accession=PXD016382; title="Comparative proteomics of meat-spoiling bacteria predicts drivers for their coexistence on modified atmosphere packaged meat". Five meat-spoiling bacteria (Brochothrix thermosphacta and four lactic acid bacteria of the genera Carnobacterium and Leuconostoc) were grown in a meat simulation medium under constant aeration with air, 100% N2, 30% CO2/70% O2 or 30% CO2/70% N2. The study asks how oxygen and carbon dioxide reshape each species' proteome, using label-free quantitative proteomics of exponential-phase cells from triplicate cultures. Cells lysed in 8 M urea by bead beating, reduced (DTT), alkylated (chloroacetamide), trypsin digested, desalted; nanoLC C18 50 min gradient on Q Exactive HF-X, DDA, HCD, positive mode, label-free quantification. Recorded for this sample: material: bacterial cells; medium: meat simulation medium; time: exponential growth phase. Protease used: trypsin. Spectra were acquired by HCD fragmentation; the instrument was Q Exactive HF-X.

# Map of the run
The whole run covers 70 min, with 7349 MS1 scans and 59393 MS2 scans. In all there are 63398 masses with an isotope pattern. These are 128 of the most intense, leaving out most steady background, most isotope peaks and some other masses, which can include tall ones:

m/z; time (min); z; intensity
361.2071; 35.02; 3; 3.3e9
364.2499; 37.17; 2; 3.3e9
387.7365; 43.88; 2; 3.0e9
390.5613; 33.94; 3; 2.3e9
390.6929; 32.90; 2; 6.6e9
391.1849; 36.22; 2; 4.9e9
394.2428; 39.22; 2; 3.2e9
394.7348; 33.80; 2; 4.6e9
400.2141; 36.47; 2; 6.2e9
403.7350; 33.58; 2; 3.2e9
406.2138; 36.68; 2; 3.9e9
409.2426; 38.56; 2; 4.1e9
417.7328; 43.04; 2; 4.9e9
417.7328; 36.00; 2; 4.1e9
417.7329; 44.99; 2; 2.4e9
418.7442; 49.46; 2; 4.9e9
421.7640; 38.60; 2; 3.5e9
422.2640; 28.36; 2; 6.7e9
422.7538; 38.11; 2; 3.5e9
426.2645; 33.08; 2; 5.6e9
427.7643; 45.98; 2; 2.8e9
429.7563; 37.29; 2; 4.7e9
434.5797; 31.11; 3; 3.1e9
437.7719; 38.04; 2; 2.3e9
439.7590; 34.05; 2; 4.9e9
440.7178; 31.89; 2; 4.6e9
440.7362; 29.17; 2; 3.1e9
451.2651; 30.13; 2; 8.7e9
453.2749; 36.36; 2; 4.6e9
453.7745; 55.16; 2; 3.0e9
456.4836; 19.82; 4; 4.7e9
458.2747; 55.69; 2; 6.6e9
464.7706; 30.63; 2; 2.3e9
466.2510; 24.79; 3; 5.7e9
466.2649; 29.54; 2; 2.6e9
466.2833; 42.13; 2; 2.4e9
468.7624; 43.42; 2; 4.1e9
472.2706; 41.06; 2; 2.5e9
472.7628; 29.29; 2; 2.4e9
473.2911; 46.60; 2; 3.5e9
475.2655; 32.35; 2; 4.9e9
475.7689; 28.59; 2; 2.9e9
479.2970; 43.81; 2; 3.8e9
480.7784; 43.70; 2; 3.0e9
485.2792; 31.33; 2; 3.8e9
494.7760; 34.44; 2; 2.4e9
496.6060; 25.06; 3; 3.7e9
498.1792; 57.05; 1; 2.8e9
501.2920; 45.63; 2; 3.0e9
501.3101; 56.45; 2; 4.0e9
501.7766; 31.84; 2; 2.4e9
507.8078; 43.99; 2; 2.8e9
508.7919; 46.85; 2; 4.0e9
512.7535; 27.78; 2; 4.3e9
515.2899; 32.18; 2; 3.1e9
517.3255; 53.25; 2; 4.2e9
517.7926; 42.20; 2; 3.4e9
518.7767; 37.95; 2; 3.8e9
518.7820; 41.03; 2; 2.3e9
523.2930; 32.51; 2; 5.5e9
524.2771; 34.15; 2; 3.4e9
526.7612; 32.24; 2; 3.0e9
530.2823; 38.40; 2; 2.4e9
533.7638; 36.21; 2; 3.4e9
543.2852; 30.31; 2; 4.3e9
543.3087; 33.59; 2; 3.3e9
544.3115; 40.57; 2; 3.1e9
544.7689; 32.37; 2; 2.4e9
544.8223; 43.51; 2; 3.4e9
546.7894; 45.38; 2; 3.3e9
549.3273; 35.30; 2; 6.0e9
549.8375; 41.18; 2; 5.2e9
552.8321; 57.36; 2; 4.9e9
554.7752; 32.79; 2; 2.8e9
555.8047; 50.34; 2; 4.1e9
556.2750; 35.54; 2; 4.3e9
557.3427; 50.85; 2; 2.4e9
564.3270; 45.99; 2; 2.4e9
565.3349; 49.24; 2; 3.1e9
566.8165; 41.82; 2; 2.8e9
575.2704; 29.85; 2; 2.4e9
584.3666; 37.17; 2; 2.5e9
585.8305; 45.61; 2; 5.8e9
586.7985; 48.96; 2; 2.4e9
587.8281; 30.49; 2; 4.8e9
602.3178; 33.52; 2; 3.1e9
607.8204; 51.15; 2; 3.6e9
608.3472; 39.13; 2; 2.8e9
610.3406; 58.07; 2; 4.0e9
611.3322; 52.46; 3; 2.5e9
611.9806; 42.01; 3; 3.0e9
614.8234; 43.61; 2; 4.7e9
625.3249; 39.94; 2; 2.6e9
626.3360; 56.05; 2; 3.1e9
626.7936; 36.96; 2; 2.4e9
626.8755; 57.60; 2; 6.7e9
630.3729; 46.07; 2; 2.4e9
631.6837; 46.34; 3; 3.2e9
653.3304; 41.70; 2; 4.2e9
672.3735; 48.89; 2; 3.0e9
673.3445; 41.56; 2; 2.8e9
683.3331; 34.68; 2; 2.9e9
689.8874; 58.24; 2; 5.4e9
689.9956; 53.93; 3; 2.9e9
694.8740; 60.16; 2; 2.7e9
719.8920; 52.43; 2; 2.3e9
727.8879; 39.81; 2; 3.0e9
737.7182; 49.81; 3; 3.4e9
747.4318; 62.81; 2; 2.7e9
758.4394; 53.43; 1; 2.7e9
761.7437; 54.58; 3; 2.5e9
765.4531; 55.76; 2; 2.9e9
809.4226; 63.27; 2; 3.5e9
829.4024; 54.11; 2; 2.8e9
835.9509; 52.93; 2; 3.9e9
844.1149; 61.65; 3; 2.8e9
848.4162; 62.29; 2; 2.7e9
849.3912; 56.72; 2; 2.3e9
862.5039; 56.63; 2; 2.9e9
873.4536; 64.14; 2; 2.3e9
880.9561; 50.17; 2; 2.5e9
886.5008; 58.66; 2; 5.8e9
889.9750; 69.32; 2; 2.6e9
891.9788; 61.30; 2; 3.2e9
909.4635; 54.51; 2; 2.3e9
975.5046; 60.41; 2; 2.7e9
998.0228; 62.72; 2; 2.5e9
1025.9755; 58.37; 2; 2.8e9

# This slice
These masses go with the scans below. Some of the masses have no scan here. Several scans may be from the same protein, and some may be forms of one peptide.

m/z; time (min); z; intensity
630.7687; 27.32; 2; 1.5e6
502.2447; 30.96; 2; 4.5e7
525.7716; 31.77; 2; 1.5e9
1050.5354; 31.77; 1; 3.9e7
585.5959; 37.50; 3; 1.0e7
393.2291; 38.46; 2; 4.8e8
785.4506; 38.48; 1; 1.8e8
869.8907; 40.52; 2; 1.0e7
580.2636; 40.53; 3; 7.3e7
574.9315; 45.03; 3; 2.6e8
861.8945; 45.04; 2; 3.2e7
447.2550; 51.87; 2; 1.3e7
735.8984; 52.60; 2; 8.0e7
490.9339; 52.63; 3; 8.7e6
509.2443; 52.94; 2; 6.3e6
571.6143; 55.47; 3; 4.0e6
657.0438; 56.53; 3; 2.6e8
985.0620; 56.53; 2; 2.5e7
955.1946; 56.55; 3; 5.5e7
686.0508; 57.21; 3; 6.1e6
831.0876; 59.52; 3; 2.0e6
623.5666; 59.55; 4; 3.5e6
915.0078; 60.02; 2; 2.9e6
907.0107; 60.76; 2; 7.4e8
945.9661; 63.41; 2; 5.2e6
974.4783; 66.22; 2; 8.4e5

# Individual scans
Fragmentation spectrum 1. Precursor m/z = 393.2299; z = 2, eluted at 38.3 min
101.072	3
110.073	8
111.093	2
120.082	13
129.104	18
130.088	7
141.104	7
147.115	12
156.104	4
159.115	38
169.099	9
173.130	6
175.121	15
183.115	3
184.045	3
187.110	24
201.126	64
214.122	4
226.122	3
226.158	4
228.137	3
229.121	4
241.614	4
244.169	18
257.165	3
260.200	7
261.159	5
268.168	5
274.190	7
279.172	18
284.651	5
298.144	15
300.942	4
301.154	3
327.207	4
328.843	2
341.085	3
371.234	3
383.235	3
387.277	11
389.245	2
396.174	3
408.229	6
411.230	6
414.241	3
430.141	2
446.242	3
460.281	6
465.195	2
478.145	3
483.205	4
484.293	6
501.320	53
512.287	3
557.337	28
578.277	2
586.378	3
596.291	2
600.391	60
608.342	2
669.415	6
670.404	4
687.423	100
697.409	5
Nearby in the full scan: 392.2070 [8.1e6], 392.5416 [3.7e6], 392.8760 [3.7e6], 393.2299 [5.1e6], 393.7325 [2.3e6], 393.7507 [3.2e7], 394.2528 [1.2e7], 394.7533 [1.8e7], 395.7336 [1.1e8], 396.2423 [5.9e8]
Putative peptide: DIPAELK, 98%
Peak labels: 147.115 is y1 | 260.200 is y2 | 389.245 is y3 | 460.281 is y4 | 557.337 is y5 | 279.172 is y5++ | 229.121 is b2 | 129.104 is y1-H2O | 130.088 is y1-NH3 | 371.234 is y3-H2O | 201.126 is a2 | 298.144 is internal PAE | 411.230 is internal IPAE
Probably mixed in: VSVNLVR [z=2] - 175.121 is y1 | 187.110 is b2 | 274.190 is y2 | 387.277 is y3 | 501.320 is y4 | 600.391 is y5 | 687.423 is y6

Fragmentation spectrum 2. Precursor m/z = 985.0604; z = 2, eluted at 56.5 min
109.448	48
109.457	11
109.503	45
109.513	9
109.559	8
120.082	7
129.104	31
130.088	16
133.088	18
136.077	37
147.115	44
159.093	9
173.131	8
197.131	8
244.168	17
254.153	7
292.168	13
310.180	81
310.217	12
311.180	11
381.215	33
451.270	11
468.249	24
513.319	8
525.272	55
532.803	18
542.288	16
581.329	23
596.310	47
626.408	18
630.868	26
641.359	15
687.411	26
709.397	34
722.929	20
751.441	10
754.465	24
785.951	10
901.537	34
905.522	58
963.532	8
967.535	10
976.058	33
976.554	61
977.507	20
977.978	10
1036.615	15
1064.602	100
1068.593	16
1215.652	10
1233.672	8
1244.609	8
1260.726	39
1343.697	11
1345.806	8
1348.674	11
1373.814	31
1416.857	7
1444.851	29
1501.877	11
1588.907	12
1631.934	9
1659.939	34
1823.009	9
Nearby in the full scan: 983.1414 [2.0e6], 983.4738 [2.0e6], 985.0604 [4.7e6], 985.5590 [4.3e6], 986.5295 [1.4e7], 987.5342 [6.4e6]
Putative peptide: RATLALQFYPVLAGSAYK, 99%
Peak labels: 147.115 is y1 | 310.180 is y2 | 381.215 is y3 | 468.249 is y4 | 525.272 is y5 | 596.310 is y6 | 709.397 is y7 | 905.522 is y9 | 1068.593 is y10 | 1215.652 is y11 | 513.319 is b5 | 626.408 is b6 | 754.465 is b7 | 901.537 is b8 | 1064.602 is b9 | 532.803 is b9++ | 581.329 is b10++ | 1260.726 is b11 | 630.868 is b11++ | 1373.814 is b12 | 687.411 is b12++ | 1444.851 is b13 | 722.929 is b13++ | 1501.877 is b14 | 751.441 is b14++ | 1588.907 is b15 | 1659.939 is b16 | 1823.009 is b17 | 129.104 is y1-H2O | 130.088 is y1-NH3 | 292.168 is y2-H2O | 785.951 is b15-H2O++ | 1416.857 is a13 | 976.058 is prec-H2O++ | 976.554 is prec-NH3++ | 197.131 is internal PV | 310.217 is internal PVL | 120.082 is imm. F | 136.077 is imm. Y

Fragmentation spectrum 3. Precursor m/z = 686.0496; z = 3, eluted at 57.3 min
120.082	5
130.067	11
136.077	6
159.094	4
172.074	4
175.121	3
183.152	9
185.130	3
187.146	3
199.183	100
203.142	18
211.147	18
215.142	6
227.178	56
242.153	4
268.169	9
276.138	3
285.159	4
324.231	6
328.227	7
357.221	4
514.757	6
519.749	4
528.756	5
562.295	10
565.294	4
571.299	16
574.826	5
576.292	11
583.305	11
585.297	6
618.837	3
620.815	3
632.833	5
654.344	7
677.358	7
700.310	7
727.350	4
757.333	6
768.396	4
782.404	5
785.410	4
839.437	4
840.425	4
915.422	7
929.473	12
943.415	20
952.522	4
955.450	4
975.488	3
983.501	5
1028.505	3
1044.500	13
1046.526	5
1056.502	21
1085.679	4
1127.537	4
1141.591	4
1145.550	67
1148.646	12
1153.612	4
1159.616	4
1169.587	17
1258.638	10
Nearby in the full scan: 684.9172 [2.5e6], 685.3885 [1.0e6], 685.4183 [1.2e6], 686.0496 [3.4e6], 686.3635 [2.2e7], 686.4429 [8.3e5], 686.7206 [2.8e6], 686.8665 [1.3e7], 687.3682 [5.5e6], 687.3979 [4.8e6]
Putative peptide: ATLALQFYPVLAGSAYKDK, 60%
Peak labels: 768.396 is y7 | 839.437 is y8 | 952.522 is y9 | 1148.646 is y11 | 574.826 is y11++ | 357.221 is b4 | 785.410 is y14-NH3++ | 268.169 is b3-H2O | 120.082 is imm. F | 136.077 is imm. Y
Probably mixed in: ILTDFQAHGWLA [z=2] - 203.142 is y2 | 227.178 is b2 | 328.227 is b3 | 583.305 is y5 | 654.344 is y6 | 782.404 is y7 | 929.473 is y8 | 983.501 is b9 | 1044.500 is y9 | 1145.550 is y10 | 1169.587 is b10 | 1258.638 is y11

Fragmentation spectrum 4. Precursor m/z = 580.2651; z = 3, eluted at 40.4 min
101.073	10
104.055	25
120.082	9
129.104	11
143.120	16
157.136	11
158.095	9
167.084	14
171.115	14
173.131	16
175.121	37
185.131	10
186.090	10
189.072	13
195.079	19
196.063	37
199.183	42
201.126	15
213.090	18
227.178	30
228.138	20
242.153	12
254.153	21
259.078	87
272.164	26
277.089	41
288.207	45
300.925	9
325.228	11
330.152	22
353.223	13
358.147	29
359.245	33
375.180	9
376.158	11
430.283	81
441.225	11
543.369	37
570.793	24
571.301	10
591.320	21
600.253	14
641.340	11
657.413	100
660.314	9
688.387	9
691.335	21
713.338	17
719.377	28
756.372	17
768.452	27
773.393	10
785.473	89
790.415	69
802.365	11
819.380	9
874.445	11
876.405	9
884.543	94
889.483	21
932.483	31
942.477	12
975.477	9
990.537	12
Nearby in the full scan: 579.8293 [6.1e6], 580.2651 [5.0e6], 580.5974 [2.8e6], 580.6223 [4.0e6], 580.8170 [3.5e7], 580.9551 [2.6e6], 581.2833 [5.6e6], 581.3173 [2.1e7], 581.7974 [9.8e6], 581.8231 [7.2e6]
Putative peptide: MGADFQM[Oxidation]SVDSIHER, 90%
Peak labels: 175.121 is y1 | 441.225 is y3 | 641.340 is y5 | 756.372 is y6 | 942.477 is y8 | 189.072 is b2 | 158.095 is y1-NH3 | 101.073 is imm. Q | 104.055 is imm. M | 120.082 is imm. F
Probably mixed in: EM[Oxidation]VQNIAALR [z=2] - 277.089 is b2 | 288.207 is y2 | 359.245 is y3 | 376.158 is b3 | 430.283 is y4 | 543.369 is y5 | 657.413 is y6 | 785.473 is y7 | 884.543 is y8

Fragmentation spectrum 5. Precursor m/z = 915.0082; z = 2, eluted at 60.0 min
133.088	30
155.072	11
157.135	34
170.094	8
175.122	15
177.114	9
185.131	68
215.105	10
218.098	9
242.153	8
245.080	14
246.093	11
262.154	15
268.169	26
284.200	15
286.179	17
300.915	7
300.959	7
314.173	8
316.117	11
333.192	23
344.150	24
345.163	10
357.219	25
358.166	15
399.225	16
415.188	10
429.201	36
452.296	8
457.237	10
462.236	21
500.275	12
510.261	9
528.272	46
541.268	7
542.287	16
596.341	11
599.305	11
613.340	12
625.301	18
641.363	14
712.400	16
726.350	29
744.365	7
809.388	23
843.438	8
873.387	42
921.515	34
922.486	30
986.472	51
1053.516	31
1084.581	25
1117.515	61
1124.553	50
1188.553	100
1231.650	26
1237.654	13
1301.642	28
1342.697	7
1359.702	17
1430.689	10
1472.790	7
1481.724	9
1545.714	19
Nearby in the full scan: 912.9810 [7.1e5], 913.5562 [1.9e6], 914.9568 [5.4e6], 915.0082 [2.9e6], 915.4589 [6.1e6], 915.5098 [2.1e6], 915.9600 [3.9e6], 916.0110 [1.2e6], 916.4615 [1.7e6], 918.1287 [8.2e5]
Putative peptide: no peptide assigned

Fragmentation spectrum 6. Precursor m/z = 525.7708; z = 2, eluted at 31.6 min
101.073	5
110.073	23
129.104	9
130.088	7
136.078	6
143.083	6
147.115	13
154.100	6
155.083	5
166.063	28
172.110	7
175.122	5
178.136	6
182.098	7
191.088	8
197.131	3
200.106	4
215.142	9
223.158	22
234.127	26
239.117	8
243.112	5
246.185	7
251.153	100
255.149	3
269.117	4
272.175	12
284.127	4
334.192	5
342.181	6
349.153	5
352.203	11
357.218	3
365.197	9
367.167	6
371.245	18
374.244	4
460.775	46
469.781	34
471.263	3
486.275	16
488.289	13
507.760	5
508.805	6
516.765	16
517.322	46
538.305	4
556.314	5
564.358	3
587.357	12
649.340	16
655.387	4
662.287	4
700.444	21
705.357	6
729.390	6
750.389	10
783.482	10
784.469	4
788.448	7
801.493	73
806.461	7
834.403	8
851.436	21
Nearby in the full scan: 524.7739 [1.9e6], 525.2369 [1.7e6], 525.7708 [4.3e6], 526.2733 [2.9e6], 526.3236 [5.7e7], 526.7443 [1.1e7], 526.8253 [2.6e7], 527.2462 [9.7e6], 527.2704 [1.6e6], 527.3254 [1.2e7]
Putative peptide: QATTYDVPR, 99%
Peak labels: 175.122 is y1 | 272.175 is y2 | 371.245 is y3 | 486.275 is y4 | 649.340 is y5 | 750.389 is y6 | 851.436 is y7 | 200.106 is b2 | 255.149 is y2-NH3 | 834.403 is y7-NH3 | 182.098 is b2-H2O | 284.127 is b3-NH3 | 662.287 is b6-H2O | 101.073 is a1 | 172.110 is a2 | 516.765 is prec-H2O++ | 136.078 is imm. Y

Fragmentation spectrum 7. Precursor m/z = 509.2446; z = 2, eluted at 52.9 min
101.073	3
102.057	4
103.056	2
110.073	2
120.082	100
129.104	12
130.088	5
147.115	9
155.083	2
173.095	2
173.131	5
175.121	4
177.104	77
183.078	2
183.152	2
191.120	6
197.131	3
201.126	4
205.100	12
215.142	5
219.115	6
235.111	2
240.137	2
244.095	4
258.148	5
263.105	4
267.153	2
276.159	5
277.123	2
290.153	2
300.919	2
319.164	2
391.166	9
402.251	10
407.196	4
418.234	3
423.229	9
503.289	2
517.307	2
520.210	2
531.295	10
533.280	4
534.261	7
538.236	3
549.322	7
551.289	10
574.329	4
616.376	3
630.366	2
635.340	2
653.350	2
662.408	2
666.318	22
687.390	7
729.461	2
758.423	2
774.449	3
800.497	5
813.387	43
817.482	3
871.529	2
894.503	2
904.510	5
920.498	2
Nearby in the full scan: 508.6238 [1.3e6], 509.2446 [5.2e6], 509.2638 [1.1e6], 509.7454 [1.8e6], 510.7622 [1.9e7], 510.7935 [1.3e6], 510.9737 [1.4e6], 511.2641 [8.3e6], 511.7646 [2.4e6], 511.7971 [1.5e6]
Putative peptide: GFFDQFEK, 99%
Peak labels: 147.115 is y1 | 276.159 is y2 | 423.229 is y3 | 551.289 is y4 | 666.318 is y5 | 813.387 is y6 | 407.196 is y6++ | 205.100 is b2 | 129.104 is y1-H2O | 130.088 is y1-NH3 | 258.148 is y2-H2O | 533.280 is y4-H2O | 534.261 is y4-NH3 | 177.104 is a2 | 235.111 is internal FD-CO | 244.095 is internal DQ | 263.105 is internal FD | 277.123 is internal FE | 391.166 is internal FDQ | 520.210 is internal DQFE | 538.236 is internal FFDQ | 101.073 is imm. Q | 102.057 is imm. E | 120.082 is imm. F

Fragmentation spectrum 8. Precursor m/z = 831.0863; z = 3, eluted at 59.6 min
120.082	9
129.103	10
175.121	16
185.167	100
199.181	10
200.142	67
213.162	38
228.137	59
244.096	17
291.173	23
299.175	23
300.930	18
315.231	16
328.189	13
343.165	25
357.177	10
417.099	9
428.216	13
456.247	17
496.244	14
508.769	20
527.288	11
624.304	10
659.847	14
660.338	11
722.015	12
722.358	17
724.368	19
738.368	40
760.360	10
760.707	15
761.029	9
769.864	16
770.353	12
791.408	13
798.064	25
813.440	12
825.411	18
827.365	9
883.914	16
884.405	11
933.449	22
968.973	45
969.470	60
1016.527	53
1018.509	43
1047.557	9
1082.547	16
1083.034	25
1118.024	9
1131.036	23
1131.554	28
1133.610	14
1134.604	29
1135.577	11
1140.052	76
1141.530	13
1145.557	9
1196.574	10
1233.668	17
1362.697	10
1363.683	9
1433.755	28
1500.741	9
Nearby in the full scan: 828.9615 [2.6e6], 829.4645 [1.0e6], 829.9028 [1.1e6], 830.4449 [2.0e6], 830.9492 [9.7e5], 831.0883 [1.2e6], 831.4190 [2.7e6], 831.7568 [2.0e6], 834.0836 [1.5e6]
Putative peptide: VLDGAVAVLDGAAGVEPQTETVWR with a calcium ion in place of two protons (+37.947 Da) (unlocalised), 90%
Peak labels: 175.121 is y1 | 791.408 is y6 | 1016.527 is y8 | 508.769 is y8++ | 1145.557 is y9 | 722.358 is y13++ | 1500.741 is y14 | 827.365 is y15++ | 883.914 is y16++ | 933.449 is y17++ | 968.973 is y18++ | 1018.509 is y19++ | 1082.547 is y21++ | 1140.052 is y22++ | 1196.574 is y23++ | 798.064 is y23+++ | 213.162 is b2 | 328.189 is b3 | 456.247 is b5 | 1131.036 is y22-H2O++ | 1131.554 is y22-NH3++ | 185.167 is a2 | 825.411 is prec-NH3+++ | 228.137 is internal GAV | 244.096 is internal DGA | 299.175 is internal GAVA | 343.165 is internal DGAV | 969.470 is y18++ M+1

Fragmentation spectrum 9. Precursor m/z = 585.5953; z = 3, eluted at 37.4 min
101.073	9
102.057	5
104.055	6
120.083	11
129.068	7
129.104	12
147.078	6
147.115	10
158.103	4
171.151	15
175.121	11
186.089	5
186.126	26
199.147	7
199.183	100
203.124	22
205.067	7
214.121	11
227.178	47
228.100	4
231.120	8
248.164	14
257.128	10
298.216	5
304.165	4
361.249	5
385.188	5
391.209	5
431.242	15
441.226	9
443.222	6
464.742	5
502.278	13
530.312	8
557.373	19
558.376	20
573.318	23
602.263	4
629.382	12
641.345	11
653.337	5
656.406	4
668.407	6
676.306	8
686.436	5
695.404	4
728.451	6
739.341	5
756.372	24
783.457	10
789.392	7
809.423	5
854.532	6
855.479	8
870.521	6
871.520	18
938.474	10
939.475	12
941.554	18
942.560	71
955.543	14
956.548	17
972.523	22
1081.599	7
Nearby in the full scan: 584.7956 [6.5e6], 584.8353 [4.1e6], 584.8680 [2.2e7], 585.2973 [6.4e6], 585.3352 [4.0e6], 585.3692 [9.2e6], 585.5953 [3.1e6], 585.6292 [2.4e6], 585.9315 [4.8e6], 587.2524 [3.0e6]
Against scan 4, this peptide measures about 15.99 Da heavier. Shared peaks include that scan's y1, y3, y5 and y6. Shifted by that mass: scan 4's b2 to 205.067.
Putative peptide: M[Oxidation]GADFQM[Oxidation]SVDSIHER, 90%
Peak labels: 175.121 is y1 | 304.165 is y2 | 441.226 is y3 | 641.345 is y5 | 756.372 is y6 | 205.067 is b2 | 739.341 is y6-NH3 | 602.263 is b6-CH4SO | 101.073 is imm. Q | 102.057 is imm. E | 104.055 is imm. M | 120.083 is imm. F
Probably mixed in: LIAGQQPVITK [z=2] - 147.115 is y1 | 227.178 is b2 | 248.164 is y2 | 298.216 is b3 | 361.249 is y3 | 557.373 is y5 | 870.521 is y8 | 941.554 is y9

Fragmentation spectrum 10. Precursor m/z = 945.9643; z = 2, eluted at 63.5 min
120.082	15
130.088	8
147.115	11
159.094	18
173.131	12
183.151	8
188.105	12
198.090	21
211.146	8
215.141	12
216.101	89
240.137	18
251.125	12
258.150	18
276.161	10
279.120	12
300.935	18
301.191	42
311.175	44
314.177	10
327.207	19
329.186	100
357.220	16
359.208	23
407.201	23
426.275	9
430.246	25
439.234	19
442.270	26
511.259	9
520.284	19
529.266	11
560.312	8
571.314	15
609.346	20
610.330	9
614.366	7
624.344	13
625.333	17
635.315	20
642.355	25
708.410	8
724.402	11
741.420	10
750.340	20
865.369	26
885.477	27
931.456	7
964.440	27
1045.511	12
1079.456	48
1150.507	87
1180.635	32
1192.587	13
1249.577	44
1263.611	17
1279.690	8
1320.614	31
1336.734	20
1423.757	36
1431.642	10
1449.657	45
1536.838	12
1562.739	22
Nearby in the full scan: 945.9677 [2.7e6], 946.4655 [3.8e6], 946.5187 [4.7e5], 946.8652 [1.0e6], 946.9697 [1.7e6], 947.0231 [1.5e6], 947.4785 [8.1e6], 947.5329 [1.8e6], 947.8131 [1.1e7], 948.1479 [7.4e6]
Putative peptide: NTLIEAVADVDDDLMEK, 99%
Peak labels: 147.115 is y1 | 276.161 is y2 | 407.201 is y3 | 520.284 is y4 | 635.315 is y5 | 750.340 is y6 | 865.369 is y7 | 964.440 is y8 | 1079.456 is y9 | 1150.507 is y10 | 1249.577 is y11 | 1320.614 is y12 | 1449.657 is y13 | 1562.739 is y14 | 216.101 is b2 | 329.186 is b3 | 442.270 is b4 | 571.314 is b5 | 642.355 is b6 | 741.420 is b7 | 130.088 is y1-NH3 | 258.150 is y2-H2O | 1431.642 is y13-H2O | 198.090 is b2-H2O | 311.175 is b3-H2O | 624.344 is b6-H2O | 625.333 is b6-NH3 | 724.402 is b7-NH3 | 188.105 is a2 | 301.191 is a3 | 215.141 is internal TL | 314.177 is internal IEA

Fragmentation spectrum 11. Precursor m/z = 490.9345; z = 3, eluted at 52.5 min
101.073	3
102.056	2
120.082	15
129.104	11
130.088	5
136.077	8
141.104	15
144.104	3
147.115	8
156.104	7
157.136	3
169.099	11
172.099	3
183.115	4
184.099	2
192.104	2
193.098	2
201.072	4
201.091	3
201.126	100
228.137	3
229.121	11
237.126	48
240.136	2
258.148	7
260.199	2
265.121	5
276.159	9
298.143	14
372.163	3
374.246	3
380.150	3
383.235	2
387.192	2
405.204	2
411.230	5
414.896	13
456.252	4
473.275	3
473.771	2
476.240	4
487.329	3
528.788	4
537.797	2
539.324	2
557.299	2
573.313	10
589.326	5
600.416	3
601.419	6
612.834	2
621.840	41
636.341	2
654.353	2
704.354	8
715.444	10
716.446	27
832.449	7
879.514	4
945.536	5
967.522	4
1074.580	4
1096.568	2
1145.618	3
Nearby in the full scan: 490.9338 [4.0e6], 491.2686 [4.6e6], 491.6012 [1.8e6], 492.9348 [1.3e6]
Compared with scan 1, the neutral mass is about 685.34 Da heavier. The peaks in common include that scan's b2 and y1. Shifted by that mass, divided by the ion's charge: that scan's y2 to 945.536 (y8 here), y3 to 1074.580 (y9 here), y4 to 1145.618 (y10 here), y5++ to 621.840 (y11++ here).
Putative peptide: DIPAELKDLAEEK, 99%
Peak labels: 147.115 is y1 | 276.159 is y2 | 405.204 is y3 | 476.240 is y4 | 589.326 is y5 | 704.354 is y6 | 832.449 is y7 | 945.536 is y8 | 473.275 is y8++ | 1074.580 is y9 | 537.797 is y9++ | 1145.618 is y10 | 573.313 is y10++ | 621.840 is y11++ | 414.896 is y11+++ | 229.121 is b2 | 129.104 is y1-H2O | 130.088 is y1-NH3 | 258.148 is y2-H2O | 387.192 is y3-H2O | 528.788 is y9-H2O++ | 612.834 is y11-H2O++ | 201.126 is a2 | 141.104 is internal PA-CO | 169.099 is internal PA | 201.091 is internal AE | 298.143 is internal PAE | 411.230 is internal IPAE | 539.324 is internal PAELK | 654.353 is internal PAELKD | 102.056 is imm. E

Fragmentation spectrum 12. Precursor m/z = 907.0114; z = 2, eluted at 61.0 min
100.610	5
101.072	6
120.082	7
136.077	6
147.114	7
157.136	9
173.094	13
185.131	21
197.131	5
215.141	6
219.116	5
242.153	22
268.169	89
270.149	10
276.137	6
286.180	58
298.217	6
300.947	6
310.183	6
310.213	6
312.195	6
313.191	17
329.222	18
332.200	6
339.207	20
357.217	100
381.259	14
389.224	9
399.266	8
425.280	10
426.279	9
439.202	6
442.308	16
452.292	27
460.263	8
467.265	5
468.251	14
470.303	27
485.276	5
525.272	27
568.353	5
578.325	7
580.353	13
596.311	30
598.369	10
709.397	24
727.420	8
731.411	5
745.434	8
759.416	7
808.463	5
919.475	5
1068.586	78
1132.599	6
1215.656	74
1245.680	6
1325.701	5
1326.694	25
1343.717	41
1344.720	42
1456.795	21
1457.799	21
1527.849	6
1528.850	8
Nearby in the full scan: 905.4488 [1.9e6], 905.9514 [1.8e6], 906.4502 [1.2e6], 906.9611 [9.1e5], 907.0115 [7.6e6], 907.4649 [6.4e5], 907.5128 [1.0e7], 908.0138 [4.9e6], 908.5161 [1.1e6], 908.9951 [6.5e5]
Relative to scan 2, this peptide measures about 156.10 Da lighter. Recurring here: that scan's y1, y2, y4, y5, y6, y7, y10 and y11. Moved by the same mass: scan 2's b5 to 357.217 (b4 here), b6 to 470.303 (b5 here), b7 to 598.369 (b6 here), b8 to 745.434 (b7 here).
Putative peptide: ATLALQFYPVLAGSAYK, 99%
Peak labels: 147.114 is y1 | 310.183 is y2 | 468.251 is y4 | 525.272 is y5 | 596.311 is y6 | 709.397 is y7 | 808.463 is y8 | 1068.586 is y10 | 1215.656 is y11 | 1343.717 is y12 | 1456.795 is y13 | 1527.849 is y14 | 173.094 is b2 | 286.180 is b3 | 357.217 is b4 | 470.303 is b5 | 598.369 is b6 | 745.434 is b7 | 1325.701 is y12-H2O | 1326.694 is y12-NH3 | 268.169 is b3-H2O | 339.207 is b4-H2O | 452.292 is b5-H2O | 580.353 is b6-H2O | 727.420 is b7-H2O | 329.222 is a4 | 442.308 is a5 | 157.136 is internal LA-CO | 185.131 is internal LA | 197.131 is internal PV | 215.141 is internal TL | 242.153 is internal LQ | 276.137 is internal QF | 298.217 is internal LAL | 313.191 is internal ALQ | 389.224 is internal LQF | 399.266 is internal TLAL | 426.279 is internal LALQ | 439.202 is internal QFY | 460.263 is internal ALQF | 101.072 is imm. Q | 120.082 is imm. F | 136.077 is imm. Y | 1344.720 is y12 M+1 | 1457.799 is y13 M+1 | 1528.850 is y14 M+1

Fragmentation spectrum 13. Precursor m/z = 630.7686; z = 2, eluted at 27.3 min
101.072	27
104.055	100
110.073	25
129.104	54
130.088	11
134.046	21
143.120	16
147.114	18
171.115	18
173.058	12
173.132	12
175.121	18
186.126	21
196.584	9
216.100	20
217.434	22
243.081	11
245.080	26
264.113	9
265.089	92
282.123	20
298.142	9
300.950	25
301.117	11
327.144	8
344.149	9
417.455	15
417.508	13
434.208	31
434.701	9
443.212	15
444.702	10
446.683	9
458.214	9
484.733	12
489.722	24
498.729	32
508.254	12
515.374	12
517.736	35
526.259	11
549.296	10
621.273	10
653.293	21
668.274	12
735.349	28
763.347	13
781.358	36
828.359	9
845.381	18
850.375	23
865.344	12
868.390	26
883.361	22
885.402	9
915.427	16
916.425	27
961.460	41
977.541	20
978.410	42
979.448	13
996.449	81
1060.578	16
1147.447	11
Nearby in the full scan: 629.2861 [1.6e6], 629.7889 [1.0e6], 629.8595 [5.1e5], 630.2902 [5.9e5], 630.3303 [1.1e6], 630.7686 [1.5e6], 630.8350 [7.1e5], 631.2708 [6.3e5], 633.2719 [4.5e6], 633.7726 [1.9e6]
Putative peptide: IGETHDGASQMD, 99%
Peak labels: 134.046 is y1 | 265.089 is y2 | 1147.447 is y11 | 171.115 is b2 | 653.293 is b6 | 781.358 is b8 | 868.390 is b9 | 434.701 is b9++ | 996.449 is b10 | 498.729 is b10++ | 763.347 is b8-H2O | 850.375 is b9-H2O | 489.722 is b10-H2O++ | 143.120 is a2 | 173.058 is internal DG | 216.100 is internal SQ | 101.072 is imm. Q | 104.055 is imm. M | 110.073 is imm. H

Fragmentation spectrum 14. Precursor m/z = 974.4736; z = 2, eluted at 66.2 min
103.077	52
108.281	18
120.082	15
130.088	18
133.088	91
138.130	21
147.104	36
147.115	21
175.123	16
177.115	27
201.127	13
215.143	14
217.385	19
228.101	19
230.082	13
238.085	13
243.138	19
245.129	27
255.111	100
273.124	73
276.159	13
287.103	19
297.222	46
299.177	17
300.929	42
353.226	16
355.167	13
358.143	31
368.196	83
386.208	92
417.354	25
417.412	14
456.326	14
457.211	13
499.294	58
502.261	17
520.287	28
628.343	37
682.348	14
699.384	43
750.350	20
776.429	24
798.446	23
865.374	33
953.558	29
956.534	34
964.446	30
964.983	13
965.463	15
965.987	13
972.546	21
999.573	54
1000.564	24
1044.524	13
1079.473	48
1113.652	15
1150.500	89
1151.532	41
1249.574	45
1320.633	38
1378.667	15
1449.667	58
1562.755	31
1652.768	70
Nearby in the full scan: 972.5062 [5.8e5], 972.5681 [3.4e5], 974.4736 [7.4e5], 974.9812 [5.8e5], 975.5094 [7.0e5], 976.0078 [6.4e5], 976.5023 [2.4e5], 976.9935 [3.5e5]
Against scan 10, this peptide measures about 57.02 Da heavier. The peaks in common include scan 10's y6, y7, y8, y9, y10, y11, y13 and y14. Shifted by that mass: that scan's b2 to 273.124, b3 to 386.208, b4 to 499.294, b5 to 628.343, b6 to 699.384.
Putative peptide: [Carbamidomethyl]-NTLIEAVADVDDDLMEK, 70%
Peak labels: 147.115 is y1 | 276.159 is y2 | 520.287 is y4 | 750.350 is y6 | 865.374 is y7 | 964.446 is y8 | 1079.473 is y9 | 1150.500 is y10 | 1249.574 is y11 | 1449.667 is y13 | 1562.755 is y14 | 273.124 is b2 | 386.208 is b3 | 499.294 is b4 | 628.343 is b5 | 699.384 is b6 | 798.446 is b7 | 130.088 is y1-NH3 | 255.111 is b2-H2O | 368.196 is b3-H2O | 682.348 is b6-NH3 | 245.129 is a2 | 965.463 is prec-H2O++ | 215.143 is internal TL | 243.138 is internal IE

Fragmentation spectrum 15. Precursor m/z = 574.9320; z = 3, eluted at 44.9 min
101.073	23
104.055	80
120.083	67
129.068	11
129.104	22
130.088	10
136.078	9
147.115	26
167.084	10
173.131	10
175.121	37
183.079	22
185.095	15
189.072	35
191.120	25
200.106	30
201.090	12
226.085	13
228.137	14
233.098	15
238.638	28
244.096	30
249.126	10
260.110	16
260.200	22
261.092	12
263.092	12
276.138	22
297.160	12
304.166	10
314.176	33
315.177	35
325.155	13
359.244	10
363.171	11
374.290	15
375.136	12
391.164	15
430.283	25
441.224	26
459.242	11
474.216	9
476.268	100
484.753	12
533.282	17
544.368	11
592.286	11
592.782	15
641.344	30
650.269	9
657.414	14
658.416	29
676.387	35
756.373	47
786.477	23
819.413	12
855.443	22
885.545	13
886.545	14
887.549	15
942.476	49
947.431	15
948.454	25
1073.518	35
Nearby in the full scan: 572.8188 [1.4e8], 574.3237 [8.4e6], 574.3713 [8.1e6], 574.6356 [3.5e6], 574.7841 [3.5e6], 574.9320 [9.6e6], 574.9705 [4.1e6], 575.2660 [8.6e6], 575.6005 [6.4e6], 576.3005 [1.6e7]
Against scan 4, the neutral mass is about 16.00 Da lighter. Shared peaks include scan 4's b2, y1, y3, y5, y6 and y8.
Putative peptide: MGADFQMSVDSIHER, 99%
Peak labels: 175.121 is y1 | 304.166 is y2 | 441.224 is y3 | 641.344 is y5 | 756.373 is y6 | 855.443 is y7 | 942.476 is y8 | 1073.518 is y9 | 189.072 is b2 | 260.110 is b3 | 375.136 is b4 | 650.269 is b6 | 592.286 is y10-H2O++ | 592.782 is y10-NH3++ | 244.096 is internal GAD | 391.164 is internal DFQ | 101.073 is imm. Q | 104.055 is imm. M | 120.083 is imm. F

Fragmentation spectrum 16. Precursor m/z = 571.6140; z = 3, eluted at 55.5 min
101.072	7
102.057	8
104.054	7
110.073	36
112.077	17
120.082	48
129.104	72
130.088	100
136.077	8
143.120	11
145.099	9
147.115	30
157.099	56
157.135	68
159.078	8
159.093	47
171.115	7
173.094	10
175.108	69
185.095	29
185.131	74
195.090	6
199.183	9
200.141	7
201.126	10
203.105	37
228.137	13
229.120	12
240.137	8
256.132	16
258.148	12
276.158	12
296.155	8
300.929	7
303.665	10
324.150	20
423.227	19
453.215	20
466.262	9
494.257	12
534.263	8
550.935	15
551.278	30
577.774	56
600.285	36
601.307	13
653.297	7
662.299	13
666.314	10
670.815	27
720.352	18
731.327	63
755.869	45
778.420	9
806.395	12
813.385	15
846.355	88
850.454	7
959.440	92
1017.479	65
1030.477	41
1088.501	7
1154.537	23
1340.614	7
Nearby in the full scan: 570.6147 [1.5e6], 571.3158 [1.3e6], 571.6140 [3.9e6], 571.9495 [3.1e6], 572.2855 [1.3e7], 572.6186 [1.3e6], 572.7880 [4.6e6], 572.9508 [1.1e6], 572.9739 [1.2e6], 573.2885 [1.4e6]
Relative to scan 7, this peptide measures about 695.35 Da heavier. Shared peaks include that scan's y1, y2, y3, y5 and y6.
Putative peptide: TTAVWHGFFDQFEK, 99%
Peak labels: 147.115 is y1 | 276.158 is y2 | 423.227 is y3 | 666.314 is y5 | 813.385 is y6 | 1017.479 is y8 | 1154.537 is y9 | 577.774 is y9++ | 1340.614 is y10 | 670.815 is y10++ | 720.352 is y11++ | 755.869 is y12++ | 806.395 is y13++ | 203.105 is b2 | 129.104 is y1-H2O | 130.088 is y1-NH3 | 258.148 is y2-H2O | 534.263 is y4-NH3 | 662.299 is y10-NH3++ | 185.095 is b2-H2O | 256.132 is b3-H2O | 175.108 is a2 | 143.120 is internal AV-CO | 145.099 is internal TA-CO | 171.115 is internal AV | 173.094 is internal TA | 195.090 is internal HG | 296.155 is internal WH-CO | 324.150 is internal WH | 494.257 is internal AVWH | 101.072 is imm. Q | 102.057 is imm. E | 110.073 is imm. H | 120.082 is imm. F | 159.093 is imm. W

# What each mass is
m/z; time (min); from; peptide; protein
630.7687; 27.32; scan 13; IGETHDGASQMD; fusA
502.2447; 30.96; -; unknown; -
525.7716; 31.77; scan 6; QATTYDVPR; fusA
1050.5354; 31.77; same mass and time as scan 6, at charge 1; QATTYDVPR; fusA
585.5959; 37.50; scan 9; M[Oxidation]GADFQM[Oxidation]SVDSIHER; fusA
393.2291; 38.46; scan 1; DIPAELK; fusA
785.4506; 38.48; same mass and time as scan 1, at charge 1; DIPAELK; fusA
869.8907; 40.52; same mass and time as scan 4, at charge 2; MGADFQM[Oxidation]SVDSIHER; fusA
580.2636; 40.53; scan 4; MGADFQM[Oxidation]SVDSIHER; fusA
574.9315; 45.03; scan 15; MGADFQMSVDSIHER; fusA
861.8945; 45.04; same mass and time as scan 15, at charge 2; MGADFQMSVDSIHER; fusA
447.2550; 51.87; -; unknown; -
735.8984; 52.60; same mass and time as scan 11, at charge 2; DIPAELKDLAEEK; fusA
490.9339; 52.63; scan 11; DIPAELKDLAEEK; fusA
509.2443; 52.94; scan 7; GFFDQFEK; fusA
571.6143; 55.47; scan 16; TTAVWHGFFDQFEK; fusA
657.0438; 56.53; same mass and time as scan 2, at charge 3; RATLALQFYPVLAGSAYK; fusA
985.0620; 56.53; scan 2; RATLALQFYPVLAGSAYK; fusA
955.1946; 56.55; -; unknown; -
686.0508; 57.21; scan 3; ATLALQFYPVLAGSAYKDK (uncertain); fusA, if the peptide is right
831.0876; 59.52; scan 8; VLDGAVAVLDGAAGVEPQTETVWR plus a calcium ion in place of two protons (+37.947 Da), site not determined; fusA
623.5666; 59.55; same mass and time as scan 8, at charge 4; VLDGAVAVLDGAAGVEPQTETVWR plus a calcium ion in place of two protons (+37.947 Da), site not determined; fusA
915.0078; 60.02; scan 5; unknown; -
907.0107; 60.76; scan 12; ATLALQFYPVLAGSAYK; fusA
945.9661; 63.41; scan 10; NTLIEAVADVDDDLMEK; fusA
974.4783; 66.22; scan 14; [Carbamidomethyl]-NTLIEAVADVDDDLMEK (uncertain); fusA, if the peptide is right

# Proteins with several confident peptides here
- Scans 1, 2, 4, 6, 7, 8, 9, 10, 11, 12, 13, 15 and 16: 11 peptides of Elongation factor G (fusA, A0A9Q3XSP0). These scans cover residues 41-52, 69-82, 108-140, 150-164, 208-220, 222-238 and 256-273 of its 703 residues. Scans 3 and 14 may belong here too.